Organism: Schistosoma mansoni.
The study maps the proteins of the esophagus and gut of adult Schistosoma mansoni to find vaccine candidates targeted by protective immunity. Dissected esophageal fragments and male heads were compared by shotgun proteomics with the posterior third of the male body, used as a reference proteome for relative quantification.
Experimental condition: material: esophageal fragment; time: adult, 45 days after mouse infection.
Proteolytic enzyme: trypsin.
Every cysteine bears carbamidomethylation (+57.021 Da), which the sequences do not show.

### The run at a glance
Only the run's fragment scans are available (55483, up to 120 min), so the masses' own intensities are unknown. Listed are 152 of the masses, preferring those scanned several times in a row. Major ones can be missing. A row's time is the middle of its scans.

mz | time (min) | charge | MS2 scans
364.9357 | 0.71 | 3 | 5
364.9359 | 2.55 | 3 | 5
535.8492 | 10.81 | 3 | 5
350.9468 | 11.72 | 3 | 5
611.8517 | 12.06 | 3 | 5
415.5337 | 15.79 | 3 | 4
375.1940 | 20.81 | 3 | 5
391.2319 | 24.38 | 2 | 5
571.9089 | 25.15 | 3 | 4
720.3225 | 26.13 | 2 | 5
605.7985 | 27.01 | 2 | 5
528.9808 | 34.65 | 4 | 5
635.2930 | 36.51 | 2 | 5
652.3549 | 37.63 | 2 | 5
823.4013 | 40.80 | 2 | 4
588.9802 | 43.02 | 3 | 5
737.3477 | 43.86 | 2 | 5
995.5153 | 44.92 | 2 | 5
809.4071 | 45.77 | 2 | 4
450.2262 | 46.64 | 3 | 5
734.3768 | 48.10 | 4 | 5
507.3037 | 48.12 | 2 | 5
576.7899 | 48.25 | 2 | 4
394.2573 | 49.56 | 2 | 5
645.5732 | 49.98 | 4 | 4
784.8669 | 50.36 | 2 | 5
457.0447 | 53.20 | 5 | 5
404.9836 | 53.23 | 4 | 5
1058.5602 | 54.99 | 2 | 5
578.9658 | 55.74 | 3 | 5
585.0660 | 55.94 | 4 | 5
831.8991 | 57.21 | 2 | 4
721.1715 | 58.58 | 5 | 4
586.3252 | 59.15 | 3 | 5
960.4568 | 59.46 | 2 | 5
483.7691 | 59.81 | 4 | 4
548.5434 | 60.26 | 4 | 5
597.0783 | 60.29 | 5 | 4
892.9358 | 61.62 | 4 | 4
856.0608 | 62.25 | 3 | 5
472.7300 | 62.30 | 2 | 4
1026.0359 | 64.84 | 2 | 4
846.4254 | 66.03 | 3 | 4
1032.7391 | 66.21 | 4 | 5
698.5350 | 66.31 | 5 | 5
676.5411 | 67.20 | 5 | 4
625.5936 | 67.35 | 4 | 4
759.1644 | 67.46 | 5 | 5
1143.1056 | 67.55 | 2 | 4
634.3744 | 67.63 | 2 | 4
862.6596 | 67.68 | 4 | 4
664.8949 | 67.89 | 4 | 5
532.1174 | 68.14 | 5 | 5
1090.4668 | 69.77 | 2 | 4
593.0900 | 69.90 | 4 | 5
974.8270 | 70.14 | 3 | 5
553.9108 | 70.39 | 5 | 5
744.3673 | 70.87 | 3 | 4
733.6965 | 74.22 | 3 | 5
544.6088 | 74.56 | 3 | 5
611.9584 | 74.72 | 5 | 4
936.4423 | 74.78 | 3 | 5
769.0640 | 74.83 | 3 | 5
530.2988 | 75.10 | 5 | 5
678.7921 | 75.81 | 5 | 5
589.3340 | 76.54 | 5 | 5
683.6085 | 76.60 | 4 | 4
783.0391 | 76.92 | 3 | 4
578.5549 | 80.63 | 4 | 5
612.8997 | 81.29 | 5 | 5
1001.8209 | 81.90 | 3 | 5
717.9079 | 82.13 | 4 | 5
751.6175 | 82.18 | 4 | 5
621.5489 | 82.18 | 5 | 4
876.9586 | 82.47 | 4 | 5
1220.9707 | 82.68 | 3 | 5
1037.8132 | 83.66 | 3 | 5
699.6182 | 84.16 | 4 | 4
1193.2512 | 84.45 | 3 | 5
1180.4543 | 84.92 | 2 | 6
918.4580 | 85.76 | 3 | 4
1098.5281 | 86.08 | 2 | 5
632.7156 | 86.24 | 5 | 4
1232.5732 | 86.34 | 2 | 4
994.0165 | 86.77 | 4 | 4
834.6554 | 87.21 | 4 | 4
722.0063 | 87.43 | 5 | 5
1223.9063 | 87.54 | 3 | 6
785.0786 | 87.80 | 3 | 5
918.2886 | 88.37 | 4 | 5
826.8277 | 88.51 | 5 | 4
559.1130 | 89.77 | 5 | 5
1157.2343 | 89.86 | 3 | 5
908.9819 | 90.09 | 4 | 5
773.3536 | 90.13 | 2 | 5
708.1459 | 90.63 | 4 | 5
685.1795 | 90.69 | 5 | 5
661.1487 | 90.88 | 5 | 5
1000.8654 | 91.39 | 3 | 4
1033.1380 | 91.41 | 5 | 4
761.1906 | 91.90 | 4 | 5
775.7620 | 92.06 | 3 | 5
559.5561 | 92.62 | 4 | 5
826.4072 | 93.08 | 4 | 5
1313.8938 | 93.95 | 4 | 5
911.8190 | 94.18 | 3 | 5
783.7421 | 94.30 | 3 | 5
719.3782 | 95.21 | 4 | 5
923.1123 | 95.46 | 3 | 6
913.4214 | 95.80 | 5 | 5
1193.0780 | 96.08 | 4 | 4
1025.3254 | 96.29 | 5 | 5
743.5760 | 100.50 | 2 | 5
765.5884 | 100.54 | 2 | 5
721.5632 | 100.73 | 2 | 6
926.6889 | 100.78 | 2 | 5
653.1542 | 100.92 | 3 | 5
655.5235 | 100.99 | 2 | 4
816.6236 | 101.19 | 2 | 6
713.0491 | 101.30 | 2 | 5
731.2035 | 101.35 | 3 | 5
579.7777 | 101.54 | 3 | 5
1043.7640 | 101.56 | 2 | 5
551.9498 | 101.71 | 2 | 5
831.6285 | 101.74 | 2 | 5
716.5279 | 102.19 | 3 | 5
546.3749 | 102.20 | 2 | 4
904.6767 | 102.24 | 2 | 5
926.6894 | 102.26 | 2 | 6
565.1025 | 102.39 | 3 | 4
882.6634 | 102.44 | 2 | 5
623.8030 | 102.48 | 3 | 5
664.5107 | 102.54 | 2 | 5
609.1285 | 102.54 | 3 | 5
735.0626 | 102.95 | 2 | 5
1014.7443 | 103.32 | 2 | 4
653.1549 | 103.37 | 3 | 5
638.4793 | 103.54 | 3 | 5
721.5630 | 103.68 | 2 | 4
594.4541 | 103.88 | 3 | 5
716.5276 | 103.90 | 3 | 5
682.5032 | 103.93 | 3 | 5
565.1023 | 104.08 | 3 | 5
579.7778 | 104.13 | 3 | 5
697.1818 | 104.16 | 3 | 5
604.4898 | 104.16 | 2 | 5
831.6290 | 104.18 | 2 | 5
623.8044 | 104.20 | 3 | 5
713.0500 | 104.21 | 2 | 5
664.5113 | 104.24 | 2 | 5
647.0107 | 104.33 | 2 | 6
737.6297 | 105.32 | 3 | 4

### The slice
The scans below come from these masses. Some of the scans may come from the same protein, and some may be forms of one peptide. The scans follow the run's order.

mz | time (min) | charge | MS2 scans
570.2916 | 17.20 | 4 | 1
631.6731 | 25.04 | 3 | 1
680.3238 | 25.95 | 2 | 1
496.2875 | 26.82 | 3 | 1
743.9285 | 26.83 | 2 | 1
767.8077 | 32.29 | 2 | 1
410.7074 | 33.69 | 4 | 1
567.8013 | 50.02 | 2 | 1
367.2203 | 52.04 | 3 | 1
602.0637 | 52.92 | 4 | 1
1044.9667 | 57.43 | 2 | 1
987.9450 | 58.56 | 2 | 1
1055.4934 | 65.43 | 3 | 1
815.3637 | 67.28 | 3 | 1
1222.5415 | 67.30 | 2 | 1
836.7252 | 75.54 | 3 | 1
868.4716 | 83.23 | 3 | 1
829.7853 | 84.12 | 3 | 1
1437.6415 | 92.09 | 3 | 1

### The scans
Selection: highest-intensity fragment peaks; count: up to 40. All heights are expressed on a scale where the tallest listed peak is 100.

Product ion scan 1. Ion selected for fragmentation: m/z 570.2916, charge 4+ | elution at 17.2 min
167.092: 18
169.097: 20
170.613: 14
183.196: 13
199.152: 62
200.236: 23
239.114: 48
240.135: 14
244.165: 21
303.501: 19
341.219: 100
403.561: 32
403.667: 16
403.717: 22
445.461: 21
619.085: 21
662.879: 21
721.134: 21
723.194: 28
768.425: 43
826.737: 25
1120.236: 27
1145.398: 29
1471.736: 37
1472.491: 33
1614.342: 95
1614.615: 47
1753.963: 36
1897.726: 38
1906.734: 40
Plausible peptides:
#1 THGATSTTHGATSTAKPAASTPPK [60%]
#2 another sequence or form [40%]
Source protein: MEG-14 isoform 6 (A0A1C9A1I5), if the peptide is right
Interpreted peaks: b2 239.114 | int. PAA 240.135 | y2 244.165 | y3 341.219 | y8 768.425

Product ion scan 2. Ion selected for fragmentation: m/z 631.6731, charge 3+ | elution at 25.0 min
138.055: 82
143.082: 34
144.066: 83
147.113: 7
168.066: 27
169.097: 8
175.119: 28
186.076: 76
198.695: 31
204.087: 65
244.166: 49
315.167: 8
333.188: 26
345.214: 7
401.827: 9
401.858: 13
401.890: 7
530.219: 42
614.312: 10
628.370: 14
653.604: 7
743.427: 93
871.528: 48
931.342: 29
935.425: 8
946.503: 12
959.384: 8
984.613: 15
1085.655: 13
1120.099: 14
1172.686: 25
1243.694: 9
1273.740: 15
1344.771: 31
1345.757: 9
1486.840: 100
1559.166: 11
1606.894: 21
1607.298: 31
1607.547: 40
Plausible peptides:
#1 AAATSTIKPTVTTPK plus O-linked sugar of composition HexNAc2 (+406.159 Da), site not determined [90%]
Source protein: MEG-14 isoform 6 (A0A1C9A1I5)
Interpreted peaks: ox HexNAc fragment 138.055 | b2 143.082 | ox HexNAc fragment 144.066 | y1 147.113 | ox HexNAc-2H2O 168.066 | ox HexNAc-H2O 186.076 | ox HexNAc 204.087 | y2 244.166 | b4 315.167 | y3 345.214 | y6-H2O 628.370 | y7 743.427 | y8 871.528 | y9 984.613 | y10 1085.655 | y11 1172.686 | b13 1243.694 | y12 1273.740 | y13 1344.771 | Y0 1486.840

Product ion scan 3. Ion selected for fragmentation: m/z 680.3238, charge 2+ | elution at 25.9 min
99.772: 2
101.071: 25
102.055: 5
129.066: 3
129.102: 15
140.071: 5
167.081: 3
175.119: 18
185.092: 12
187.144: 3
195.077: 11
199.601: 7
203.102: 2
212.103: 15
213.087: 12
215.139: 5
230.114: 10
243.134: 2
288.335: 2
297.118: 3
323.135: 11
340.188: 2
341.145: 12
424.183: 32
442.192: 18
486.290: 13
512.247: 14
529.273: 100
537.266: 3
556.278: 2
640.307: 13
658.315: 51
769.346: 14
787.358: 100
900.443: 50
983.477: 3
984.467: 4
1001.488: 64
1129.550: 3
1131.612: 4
Plausible peptides:
#1 ETQTLEEPQER [99%]
Source protein: Cytoplasmic dynein intermediate chain 2, (Dhic-2), putative (A0A3Q0KTS9)
Interpreted peaks: imm Q 101.071 | a1 102.055 | y1 175.119 | int. TL-CO 187.144 | a2 203.102 | int. TQ-H2O 212.103 | b2-H2O 213.087 | int. TL 215.139 | int. TQ 230.114 | int. LE 243.134 | b3-H2O 341.145 | b4-H2O 442.192 | y4-NH3 512.247 | y4 529.273 | y9-H2O 2+ 556.278 | y5-H2O 640.307 | y5 658.315 | y6-H2O 769.346 | y6 787.358 | y7 900.443 | y8-H2O 983.477 | y8-NH3 984.467 | y8 1001.488 | y9 1129.550

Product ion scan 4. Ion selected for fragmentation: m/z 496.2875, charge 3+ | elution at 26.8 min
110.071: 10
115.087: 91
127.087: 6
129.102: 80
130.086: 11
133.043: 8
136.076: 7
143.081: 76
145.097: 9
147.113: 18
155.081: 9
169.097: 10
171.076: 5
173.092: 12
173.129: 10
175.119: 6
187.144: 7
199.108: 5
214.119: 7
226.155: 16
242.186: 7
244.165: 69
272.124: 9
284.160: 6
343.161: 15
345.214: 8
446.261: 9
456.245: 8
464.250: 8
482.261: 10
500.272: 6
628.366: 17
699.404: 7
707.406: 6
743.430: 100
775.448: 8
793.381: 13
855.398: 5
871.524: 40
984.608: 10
Plausible peptides:
#1 AAATSTIKPTVTTPK [99%]
Source protein: MEG-14 isoform 6 (A0A1C9A1I5)
Interpreted peaks: a2 115.087 | y1-H2O 129.102 | y1-NH3 130.086 | b2 143.081 | int. AT-CO 145.097 | y1 147.113 | int. AT-H2O 155.081 | int. AT 173.092 | int. PT 199.108 | b3 214.119 | y2-H2O 226.155 | int. IK 242.186 | y2 244.165 | y3 345.214 | y4 446.261 | int. PTVTT 500.272 | y6-H2O 628.366 | y14-H2O 2+ 699.404 | y7 743.430 | y8 871.524 | y9 984.608

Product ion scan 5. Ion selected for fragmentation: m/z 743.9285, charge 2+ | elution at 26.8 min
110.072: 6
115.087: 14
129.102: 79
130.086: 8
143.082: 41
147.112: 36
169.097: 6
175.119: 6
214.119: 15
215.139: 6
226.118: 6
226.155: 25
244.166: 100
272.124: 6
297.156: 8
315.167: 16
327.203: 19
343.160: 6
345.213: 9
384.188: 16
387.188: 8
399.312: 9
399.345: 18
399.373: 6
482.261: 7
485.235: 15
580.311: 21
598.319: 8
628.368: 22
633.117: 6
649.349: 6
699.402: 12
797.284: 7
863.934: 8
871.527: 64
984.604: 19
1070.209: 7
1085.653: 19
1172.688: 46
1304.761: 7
The same neutral mass as scan 4, in a different charge state and at about the same time. The peaks in common include that scan's b2, b3, y1, y2, y3, y8 and y9.
Plausible peptides:
#1 AAATSTIKPTVTTPK [99%]
Source protein: MEG-14 isoform 6 (A0A1C9A1I5)
Interpreted peaks: a2 115.087 | y1-H2O 129.102 | y1-NH3 130.086 | b2 143.082 | y1 147.112 | b3 214.119 | int. TI 215.139 | y2-H2O 226.155 | y2 244.166 | b4-H2O 297.156 | b4 315.167 | y3-H2O 327.203 | y3 345.213 | b5-H2O 384.188 | b6-H2O 485.235 | b7-H2O 598.319 | y6-H2O 628.368 | y14-H2O 2+ 699.402 | y8 871.527 | y9 984.604 | y10 1085.653 | y11 1172.688

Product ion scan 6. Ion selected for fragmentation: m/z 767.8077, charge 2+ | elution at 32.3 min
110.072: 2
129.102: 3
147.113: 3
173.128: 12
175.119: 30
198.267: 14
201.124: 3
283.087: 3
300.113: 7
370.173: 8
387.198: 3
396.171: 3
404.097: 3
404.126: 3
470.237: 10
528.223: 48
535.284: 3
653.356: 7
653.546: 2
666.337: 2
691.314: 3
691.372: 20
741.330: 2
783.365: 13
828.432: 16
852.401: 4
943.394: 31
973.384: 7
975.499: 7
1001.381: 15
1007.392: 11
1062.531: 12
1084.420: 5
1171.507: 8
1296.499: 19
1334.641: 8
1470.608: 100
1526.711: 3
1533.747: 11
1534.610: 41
Plausible peptides: unassigned

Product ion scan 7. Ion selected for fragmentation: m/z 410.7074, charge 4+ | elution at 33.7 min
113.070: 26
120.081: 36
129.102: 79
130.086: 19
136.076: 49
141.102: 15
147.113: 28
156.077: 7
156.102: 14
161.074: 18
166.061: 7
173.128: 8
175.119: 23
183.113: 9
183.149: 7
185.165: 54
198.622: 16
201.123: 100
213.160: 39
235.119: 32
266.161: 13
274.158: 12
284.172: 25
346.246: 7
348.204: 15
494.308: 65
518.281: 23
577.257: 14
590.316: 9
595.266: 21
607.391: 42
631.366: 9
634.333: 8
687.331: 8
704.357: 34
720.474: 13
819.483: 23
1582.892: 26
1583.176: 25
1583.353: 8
Plausible peptides:
#1 DIPHICSINDEAKK [90%]
Source protein: Hypoxanthine-guanine phosphoribosyltransferase,putative (G4LWQ1)
Interpreted peaks: y1-H2O 129.102 | y1-NH3 130.086 | y1 147.113 | a2 201.123 | y3 346.246 | int. IPH 348.204 | y5 590.316 | int. PHICS 595.266 | y6-NH3 687.331 | y6 704.357

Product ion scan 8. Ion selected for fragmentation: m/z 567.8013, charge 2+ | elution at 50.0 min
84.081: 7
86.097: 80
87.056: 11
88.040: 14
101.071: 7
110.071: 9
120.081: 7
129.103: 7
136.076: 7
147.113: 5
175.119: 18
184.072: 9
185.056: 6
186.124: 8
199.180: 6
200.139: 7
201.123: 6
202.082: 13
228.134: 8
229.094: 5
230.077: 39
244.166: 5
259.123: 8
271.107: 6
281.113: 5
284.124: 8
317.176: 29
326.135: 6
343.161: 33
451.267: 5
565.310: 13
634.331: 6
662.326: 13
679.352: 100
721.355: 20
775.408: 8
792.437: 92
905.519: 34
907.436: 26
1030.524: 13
Plausible peptides:
#1 NDLINNYLR [99%]
Source protein: Neuropeptide F (NPF, Q7Z157)
Interpreted peaks: imm L/I 86.097 | a1 87.056 | imm D 88.040 | imm Y 136.076 | y1 175.119 | int. IN-CO 200.139 | a2 202.082 | int. IN 228.134 | int. NN 229.094 | b2 230.077 | b3-NH3 326.135 | b3 343.161 | y3 451.267 | y4 565.310 | y5-NH3 662.326 | y5 679.352 | y6-NH3 775.408 | y6 792.437 | y7 905.519

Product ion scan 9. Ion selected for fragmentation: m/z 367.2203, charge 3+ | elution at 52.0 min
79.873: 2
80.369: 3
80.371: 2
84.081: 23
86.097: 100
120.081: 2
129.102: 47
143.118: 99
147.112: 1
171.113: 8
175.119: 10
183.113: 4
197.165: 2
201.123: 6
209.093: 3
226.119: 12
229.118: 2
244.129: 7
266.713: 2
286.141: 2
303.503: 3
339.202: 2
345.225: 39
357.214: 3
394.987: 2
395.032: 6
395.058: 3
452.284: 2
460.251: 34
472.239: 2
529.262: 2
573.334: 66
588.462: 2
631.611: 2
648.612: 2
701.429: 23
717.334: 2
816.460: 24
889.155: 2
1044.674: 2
Plausible peptides:
#1 GILDKLDGIR [99%]
Source protein: Cytoplasmic dynein intermediate chain 2, (Dhic-2), putative (A0A3Q0KTS9)
Interpreted peaks: imm K-NH3 84.081 | imm L/I 86.097 | a2 143.118 | b2 171.113 | y1 175.119 | int. LD-CO 201.123 | int. LD 229.118 | int. DK 244.129 | int. LDG 286.141 | y3 345.225 | int. LDK 357.214 | y4 460.251 | int. DKLD 472.239 | y5 573.334 | y6 701.429 | y7 816.460

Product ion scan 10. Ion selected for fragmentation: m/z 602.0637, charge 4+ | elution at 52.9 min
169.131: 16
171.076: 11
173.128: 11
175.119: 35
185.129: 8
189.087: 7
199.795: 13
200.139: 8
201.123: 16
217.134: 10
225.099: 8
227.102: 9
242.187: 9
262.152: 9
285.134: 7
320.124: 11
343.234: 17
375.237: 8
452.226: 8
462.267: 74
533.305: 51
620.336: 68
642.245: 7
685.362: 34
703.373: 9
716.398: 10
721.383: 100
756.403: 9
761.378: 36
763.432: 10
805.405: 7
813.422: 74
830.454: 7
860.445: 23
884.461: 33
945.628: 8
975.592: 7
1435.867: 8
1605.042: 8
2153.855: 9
Plausible peptides:
#1 KLTPEFIFHCQSPVTSASLSR [99%]
Source protein: Cytoplasmic dynein intermediate chain 2, (Dhic-2), putative (A0A3Q0KTS9)
Interpreted peaks: int. TS-H2O 171.076 | int. VT-CO 173.128 | y1 175.119 | int. TS 189.087 | int. VT 201.123 | int. PE 227.102 | b2 242.187 | y2 262.152 | int. FH 285.134 | b3 343.234 | y3 375.237 | y4 462.267 | y5 533.305 | y6 620.336 | y7-H2O 703.373 | b6 716.398 | y7 721.383

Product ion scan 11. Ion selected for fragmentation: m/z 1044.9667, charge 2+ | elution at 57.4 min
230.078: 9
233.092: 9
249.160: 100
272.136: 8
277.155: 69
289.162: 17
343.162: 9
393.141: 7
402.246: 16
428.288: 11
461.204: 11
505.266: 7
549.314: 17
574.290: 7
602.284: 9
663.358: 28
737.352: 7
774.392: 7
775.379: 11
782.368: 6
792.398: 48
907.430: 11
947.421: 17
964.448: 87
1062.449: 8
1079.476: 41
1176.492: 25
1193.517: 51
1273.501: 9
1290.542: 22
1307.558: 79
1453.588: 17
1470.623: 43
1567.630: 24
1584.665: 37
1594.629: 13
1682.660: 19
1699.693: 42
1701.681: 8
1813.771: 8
Plausible peptides:
#1 YLIDNYNNDGDENFLRN [99%]
Source protein: Neuropeptide F (NPF, Q7Z157)
Interpreted peaks: int. DN 230.078 | a2 249.160 | y2-NH3 272.136 | b2 277.155 | y2 289.162 | int. IDN 343.162 | int. DNY 393.141 | y3 402.246 | b4 505.266 | y4 549.314 | b5-NH3 602.284 | y5 663.358 | y6-H2O 774.392 | y6-NH3 775.379 | b6 782.368 | y6 792.398 | y7 907.430 | y8-NH3 947.421 | y8 964.448 | y9-NH3 1062.449 | y9 1079.476 | y10-NH3 1176.492 | y10 1193.517 | y11-NH3 1290.542 | y11 1307.558 | y12-NH3 1453.588 | y12 1470.623 | y13-NH3 1567.630 | y13 1584.665 | y14-NH3 1682.660 | y14 1699.693

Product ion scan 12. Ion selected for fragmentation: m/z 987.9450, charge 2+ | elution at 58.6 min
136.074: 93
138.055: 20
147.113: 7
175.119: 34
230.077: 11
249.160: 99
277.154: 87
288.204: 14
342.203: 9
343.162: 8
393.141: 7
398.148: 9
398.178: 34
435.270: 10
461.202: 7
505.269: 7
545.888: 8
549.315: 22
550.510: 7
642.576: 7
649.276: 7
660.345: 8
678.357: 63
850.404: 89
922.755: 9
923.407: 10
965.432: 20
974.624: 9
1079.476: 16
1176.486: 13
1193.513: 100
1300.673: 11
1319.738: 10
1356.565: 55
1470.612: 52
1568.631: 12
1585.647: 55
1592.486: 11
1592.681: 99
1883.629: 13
Compared with scan 11, this peptide measures about 114.04 Da lighter. Recurring here: scan 11's b2 and b4. Shifted by that mass: scan 11's y2 to 175.119 (y1 here), y3 to 288.204 (y2 here), y4 to 435.270 (y3 here), y5 to 549.315 (y4 here), y6 to 678.357 (y5 here).
Plausible peptides:
#1 YLIDNYNNDGDENFLR [99%]
Source protein: Neuropeptide F (NPF, Q7Z157)
Interpreted peaks: imm Y 136.074 | y1 175.119 | int. DN 230.077 | a2 249.160 | b2 277.154 | y2 288.204 | int. LID 342.203 | int. IDN 343.162 | int. DNY 393.141 | y3 435.270 | b4 505.269 | y4 549.315 | y5-H2O 660.345 | y5 678.357 | y7 850.404 | y8 965.432 | y9 1079.476 | y10-NH3 1176.486 | y10 1193.513 | y11 1356.565 | y12 1470.612 | y13-NH3 1568.631 | y13 1585.647

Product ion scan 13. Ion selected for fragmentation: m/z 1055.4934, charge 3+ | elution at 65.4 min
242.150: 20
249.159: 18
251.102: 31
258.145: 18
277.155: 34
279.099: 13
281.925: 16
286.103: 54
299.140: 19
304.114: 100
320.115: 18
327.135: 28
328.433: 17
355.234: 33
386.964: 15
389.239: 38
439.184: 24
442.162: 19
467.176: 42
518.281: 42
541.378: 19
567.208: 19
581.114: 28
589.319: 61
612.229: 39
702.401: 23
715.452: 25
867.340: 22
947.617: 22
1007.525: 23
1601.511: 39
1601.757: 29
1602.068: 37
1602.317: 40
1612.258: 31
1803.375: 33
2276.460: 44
Plausible peptides:
#1 STDYYVLTYDEGNRDEVDANAALAELEK [60%]
#2 another sequence or form [40%]
Source protein: Cytoplasmic dynein intermediate chain 2, (Dhic-2), putative (A0A3Q0KTS9), if the peptide is right
Interpreted peaks: y2-H2O 258.145 | b3-H2O 286.103 | b3 304.114 | y3 389.239 | a4 439.184 | int. DYY 442.162 | b4 467.176 | y4 518.281 | y5 589.319 | b5-H2O 612.229 | y6 702.401

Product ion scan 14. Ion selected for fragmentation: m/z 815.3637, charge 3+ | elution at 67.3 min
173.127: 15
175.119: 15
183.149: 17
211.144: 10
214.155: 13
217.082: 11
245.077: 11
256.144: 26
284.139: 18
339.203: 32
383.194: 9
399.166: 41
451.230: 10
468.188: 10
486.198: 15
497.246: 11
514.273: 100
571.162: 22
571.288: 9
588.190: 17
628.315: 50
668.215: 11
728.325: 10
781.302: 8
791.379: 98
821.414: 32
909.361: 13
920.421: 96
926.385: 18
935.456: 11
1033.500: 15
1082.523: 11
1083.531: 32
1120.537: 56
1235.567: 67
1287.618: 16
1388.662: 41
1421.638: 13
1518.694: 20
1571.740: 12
Plausible peptides:
#1 DEDNNPLQPWDSLEYNPQNR [99%]
Source protein: Smp_204880 (G4M032)
Interpreted peaks: y1 175.119 | int. PL-CO 183.149 | int. PL 211.144 | a2 217.082 | b2 245.077 | int. PW-CO 256.144 | int. PW 284.139 | int. PLQ 339.203 | int. PWD 399.166 | int. PWDS 486.198 | y4-NH3 497.246 | y4 514.273 | b5-NH3 571.162 | b5 588.190 | y5 628.315 | b6-NH3 668.215 | int. PWDSLE 728.325 | b7-NH3 781.302 | y6 791.379 | b8-NH3 909.361 | y7 920.421 | b8 926.385 | y8 1033.500 | y9 1120.537 | y10 1235.567 | y11 1421.638 | y12 1518.694

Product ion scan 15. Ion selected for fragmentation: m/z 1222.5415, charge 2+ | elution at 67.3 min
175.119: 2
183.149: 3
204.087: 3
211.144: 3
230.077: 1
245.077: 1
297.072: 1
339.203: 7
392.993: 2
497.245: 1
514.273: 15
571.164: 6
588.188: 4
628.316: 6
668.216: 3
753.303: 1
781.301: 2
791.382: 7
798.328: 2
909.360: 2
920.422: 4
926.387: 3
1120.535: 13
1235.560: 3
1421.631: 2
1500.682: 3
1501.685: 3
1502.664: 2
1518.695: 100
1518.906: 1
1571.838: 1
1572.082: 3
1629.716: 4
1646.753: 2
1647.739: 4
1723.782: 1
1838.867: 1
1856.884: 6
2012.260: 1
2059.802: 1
The same neutral mass as scan 14, at another charge and at about the same time. Recurring here: scan 14's y4, y5, y6, y7, y9, y10, y11 and y12.
Plausible peptides:
#1 DEDNNPLQPWDSLEYNPQNR [99%]
Source protein: Smp_204880 (G4M032)
Interpreted peaks: y1 175.119 | int. PL-CO 183.149 | int. PL 211.144 | int. DN 230.077 | b2 245.077 | int. PLQ 339.203 | y4-NH3 497.245 | y4 514.273 | b5-NH3 571.164 | b5 588.188 | y5 628.316 | b6-NH3 668.216 | b7-NH3 781.301 | y6 791.382 | b7 798.328 | b8-NH3 909.360 | y7 920.422 | b8 926.387 | y9 1120.535 | y10 1235.560 | y11 1421.631 | y12-H2O 1500.682 | y12-NH3 1501.685 | y12 1518.695 | y13-NH3 1629.716 | y13 1646.753 | y15-H2O 1838.867 | y15 1856.884

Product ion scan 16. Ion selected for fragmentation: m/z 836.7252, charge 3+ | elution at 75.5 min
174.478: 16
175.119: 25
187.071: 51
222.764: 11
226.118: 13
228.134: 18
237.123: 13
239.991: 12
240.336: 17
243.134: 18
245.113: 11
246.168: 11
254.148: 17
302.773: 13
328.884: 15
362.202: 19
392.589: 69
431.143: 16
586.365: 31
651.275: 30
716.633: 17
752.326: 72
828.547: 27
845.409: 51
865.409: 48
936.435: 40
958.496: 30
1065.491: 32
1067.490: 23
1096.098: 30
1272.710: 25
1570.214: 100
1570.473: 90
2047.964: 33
Plausible peptides:
#1 VM[Oxidation]EEINLLGEGIEEAITCEQSK [90%]
Source protein: XRN2-binding (XTBD) domain-containing protein (G4VEY1)
Interpreted peaks: y4-H2O 2+ 237.123 | y3 362.202 | y5 651.275 | y6 752.326 | b7 845.409 | y7 865.409 | y8 936.435 | b8 958.496 | y9 1065.491

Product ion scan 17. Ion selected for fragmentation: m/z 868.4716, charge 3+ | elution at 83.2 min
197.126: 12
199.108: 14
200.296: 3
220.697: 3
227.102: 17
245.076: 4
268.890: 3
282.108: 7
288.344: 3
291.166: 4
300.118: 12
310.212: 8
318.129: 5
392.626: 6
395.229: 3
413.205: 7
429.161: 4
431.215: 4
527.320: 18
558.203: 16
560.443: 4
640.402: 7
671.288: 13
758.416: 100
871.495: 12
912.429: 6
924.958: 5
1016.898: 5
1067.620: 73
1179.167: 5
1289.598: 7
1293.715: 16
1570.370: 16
Plausible peptides:
#1 [Gln->pyro-Glu]-QTTDELLKDLGLPEPVLPQASSIR [90%]
Source protein: Cytoplasmic dynein intermediate chain 2, (Dhic-2), putative (A0A3Q0KTS9)
Interpreted peaks: int. PV 197.126 | int. PE-CO 199.108 | int. PE 227.102 | int. DE 245.076 | int. TTD-H2O 300.118 | int. PVL 310.212 | int. TTD 318.129 | b4 429.161 | b5 558.203 | b6 671.288 | y7 758.416 | y8 871.495 | y10 1067.620 | y12 1293.715

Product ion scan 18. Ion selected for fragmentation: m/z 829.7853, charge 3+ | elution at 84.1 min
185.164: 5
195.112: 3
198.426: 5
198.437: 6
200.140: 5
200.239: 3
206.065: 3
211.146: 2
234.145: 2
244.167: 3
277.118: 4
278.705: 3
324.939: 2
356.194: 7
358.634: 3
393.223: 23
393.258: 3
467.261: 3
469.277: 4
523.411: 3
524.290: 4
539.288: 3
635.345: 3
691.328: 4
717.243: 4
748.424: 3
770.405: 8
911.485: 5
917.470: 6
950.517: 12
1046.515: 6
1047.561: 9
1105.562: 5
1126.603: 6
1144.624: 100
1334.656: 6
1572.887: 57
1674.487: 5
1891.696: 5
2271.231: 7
Plausible peptides:
#1 NLQISDVFEIAIPPPETIIYSK [90%]
Source protein: Cytoplasmic dynein intermediate chain 2, (Dhic-2), putative (A0A3Q0KTS9)
Interpreted peaks: int. PP 195.112 | a2 200.140 | int. IP 211.146 | y2 234.145 | int. FE 277.118 | b3 356.194 | b4 469.277 | y9 2+ 524.290 | b7 770.405 | b8 917.470 | y8 950.517 | b9 1046.515 | y10 1144.624

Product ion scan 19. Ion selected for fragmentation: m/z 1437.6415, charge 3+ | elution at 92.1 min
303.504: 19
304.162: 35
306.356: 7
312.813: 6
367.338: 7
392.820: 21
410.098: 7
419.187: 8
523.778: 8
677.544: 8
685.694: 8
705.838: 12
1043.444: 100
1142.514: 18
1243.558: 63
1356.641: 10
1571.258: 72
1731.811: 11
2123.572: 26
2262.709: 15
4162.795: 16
Plausible peptides:
#1 AICQPDEGIFLDYSGQDLETEESDELLTVSNEFFDER [60%]
#2 another sequence or form [40%]
Source protein: Cytoplasmic dynein intermediate chain 2, (Dhic-2), putative (A0A3Q0KTS9), if the peptide is right
Interpreted peaks: y2 304.162 | y3 419.187 | y8 1043.444 | y9 1142.514 | y10 1243.558 | y11 1356.641

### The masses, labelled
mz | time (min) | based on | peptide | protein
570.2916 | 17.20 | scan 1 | THGATSTTHGATSTAKPAASTPPK (uncertain) | MEG-14 isoform 6 (A0A1C9A1I5), if the peptide is right
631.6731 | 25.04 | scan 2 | AAATSTIKPTVTTPK + O-linked sugar of composition HexNAc2 (+406.159 Da) (site open) | MEG-14 isoform 6 (A0A1C9A1I5)
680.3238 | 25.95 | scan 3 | ETQTLEEPQER | Cytoplasmic dynein intermediate chain 2, (Dhic-2), putative (A0A3Q0KTS9)
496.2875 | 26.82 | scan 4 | AAATSTIKPTVTTPK | MEG-14 isoform 6 (A0A1C9A1I5)
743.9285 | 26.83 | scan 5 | AAATSTIKPTVTTPK | MEG-14 isoform 6 (A0A1C9A1I5)
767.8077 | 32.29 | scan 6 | unlabelled | -
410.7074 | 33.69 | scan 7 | DIPHICSINDEAKK | Hypoxanthine-guanine phosphoribosyltransferase,putative (G4LWQ1)
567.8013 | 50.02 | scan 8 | NDLINNYLR | NPF
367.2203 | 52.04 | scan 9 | GILDKLDGIR | Cytoplasmic dynein intermediate chain 2, (Dhic-2), putative (A0A3Q0KTS9)
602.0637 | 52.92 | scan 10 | KLTPEFIFHCQSPVTSASLSR | Cytoplasmic dynein intermediate chain 2, (Dhic-2), putative (A0A3Q0KTS9)
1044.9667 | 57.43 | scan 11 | YLIDNYNNDGDENFLRN | NPF
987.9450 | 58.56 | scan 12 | YLIDNYNNDGDENFLR | NPF
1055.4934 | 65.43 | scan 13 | STDYYVLTYDEGNRDEVDANAALAELEK (uncertain) | Cytoplasmic dynein intermediate chain 2, (Dhic-2), putative (A0A3Q0KTS9), if the peptide is right
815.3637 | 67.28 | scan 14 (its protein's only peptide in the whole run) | DEDNNPLQPWDSLEYNPQNR | Smp_204880 (G4M032) (rests on one peptide)
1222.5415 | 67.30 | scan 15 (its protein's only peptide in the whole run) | DEDNNPLQPWDSLEYNPQNR | Smp_204880 (G4M032) (rests on one peptide)
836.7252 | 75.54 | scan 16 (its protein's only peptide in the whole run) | VM[Oxidation]EEINLLGEGIEEAITCEQSK | XRN2-binding (XTBD) domain-containing protein (G4VEY1) (rests on one peptide)
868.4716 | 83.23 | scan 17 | [Gln->pyro-Glu]-QTTDELLKDLGLPEPVLPQASSIR | Cytoplasmic dynein intermediate chain 2, (Dhic-2), putative (A0A3Q0KTS9)
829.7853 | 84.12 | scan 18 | NLQISDVFEIAIPPPETIIYSK | Cytoplasmic dynein intermediate chain 2, (Dhic-2), putative (A0A3Q0KTS9)
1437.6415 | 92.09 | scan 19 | AICQPDEGIFLDYSGQDLETEESDELLTVSNEFFDER (uncertain) | Cytoplasmic dynein intermediate chain 2, (Dhic-2), putative (A0A3Q0KTS9), if the peptide is right

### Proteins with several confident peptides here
- Scans 3, 9, 10, 17 and 18: 5 peptides of Cytoplasmic dynein intermediate chain 2, (Dhic-2), putative (A0A3Q0KTS9). These scans cover residues 43-66, 89-121, 167-176 and 310-330 of its 646 residues. Scans 13 and 19 may belong here too.
- Scans 8, 11 and 12: 3 peptides of Neuropeptide F (NPF, Q7Z157). These scans cover residues 116-124 and 131-147 of its 147 residues.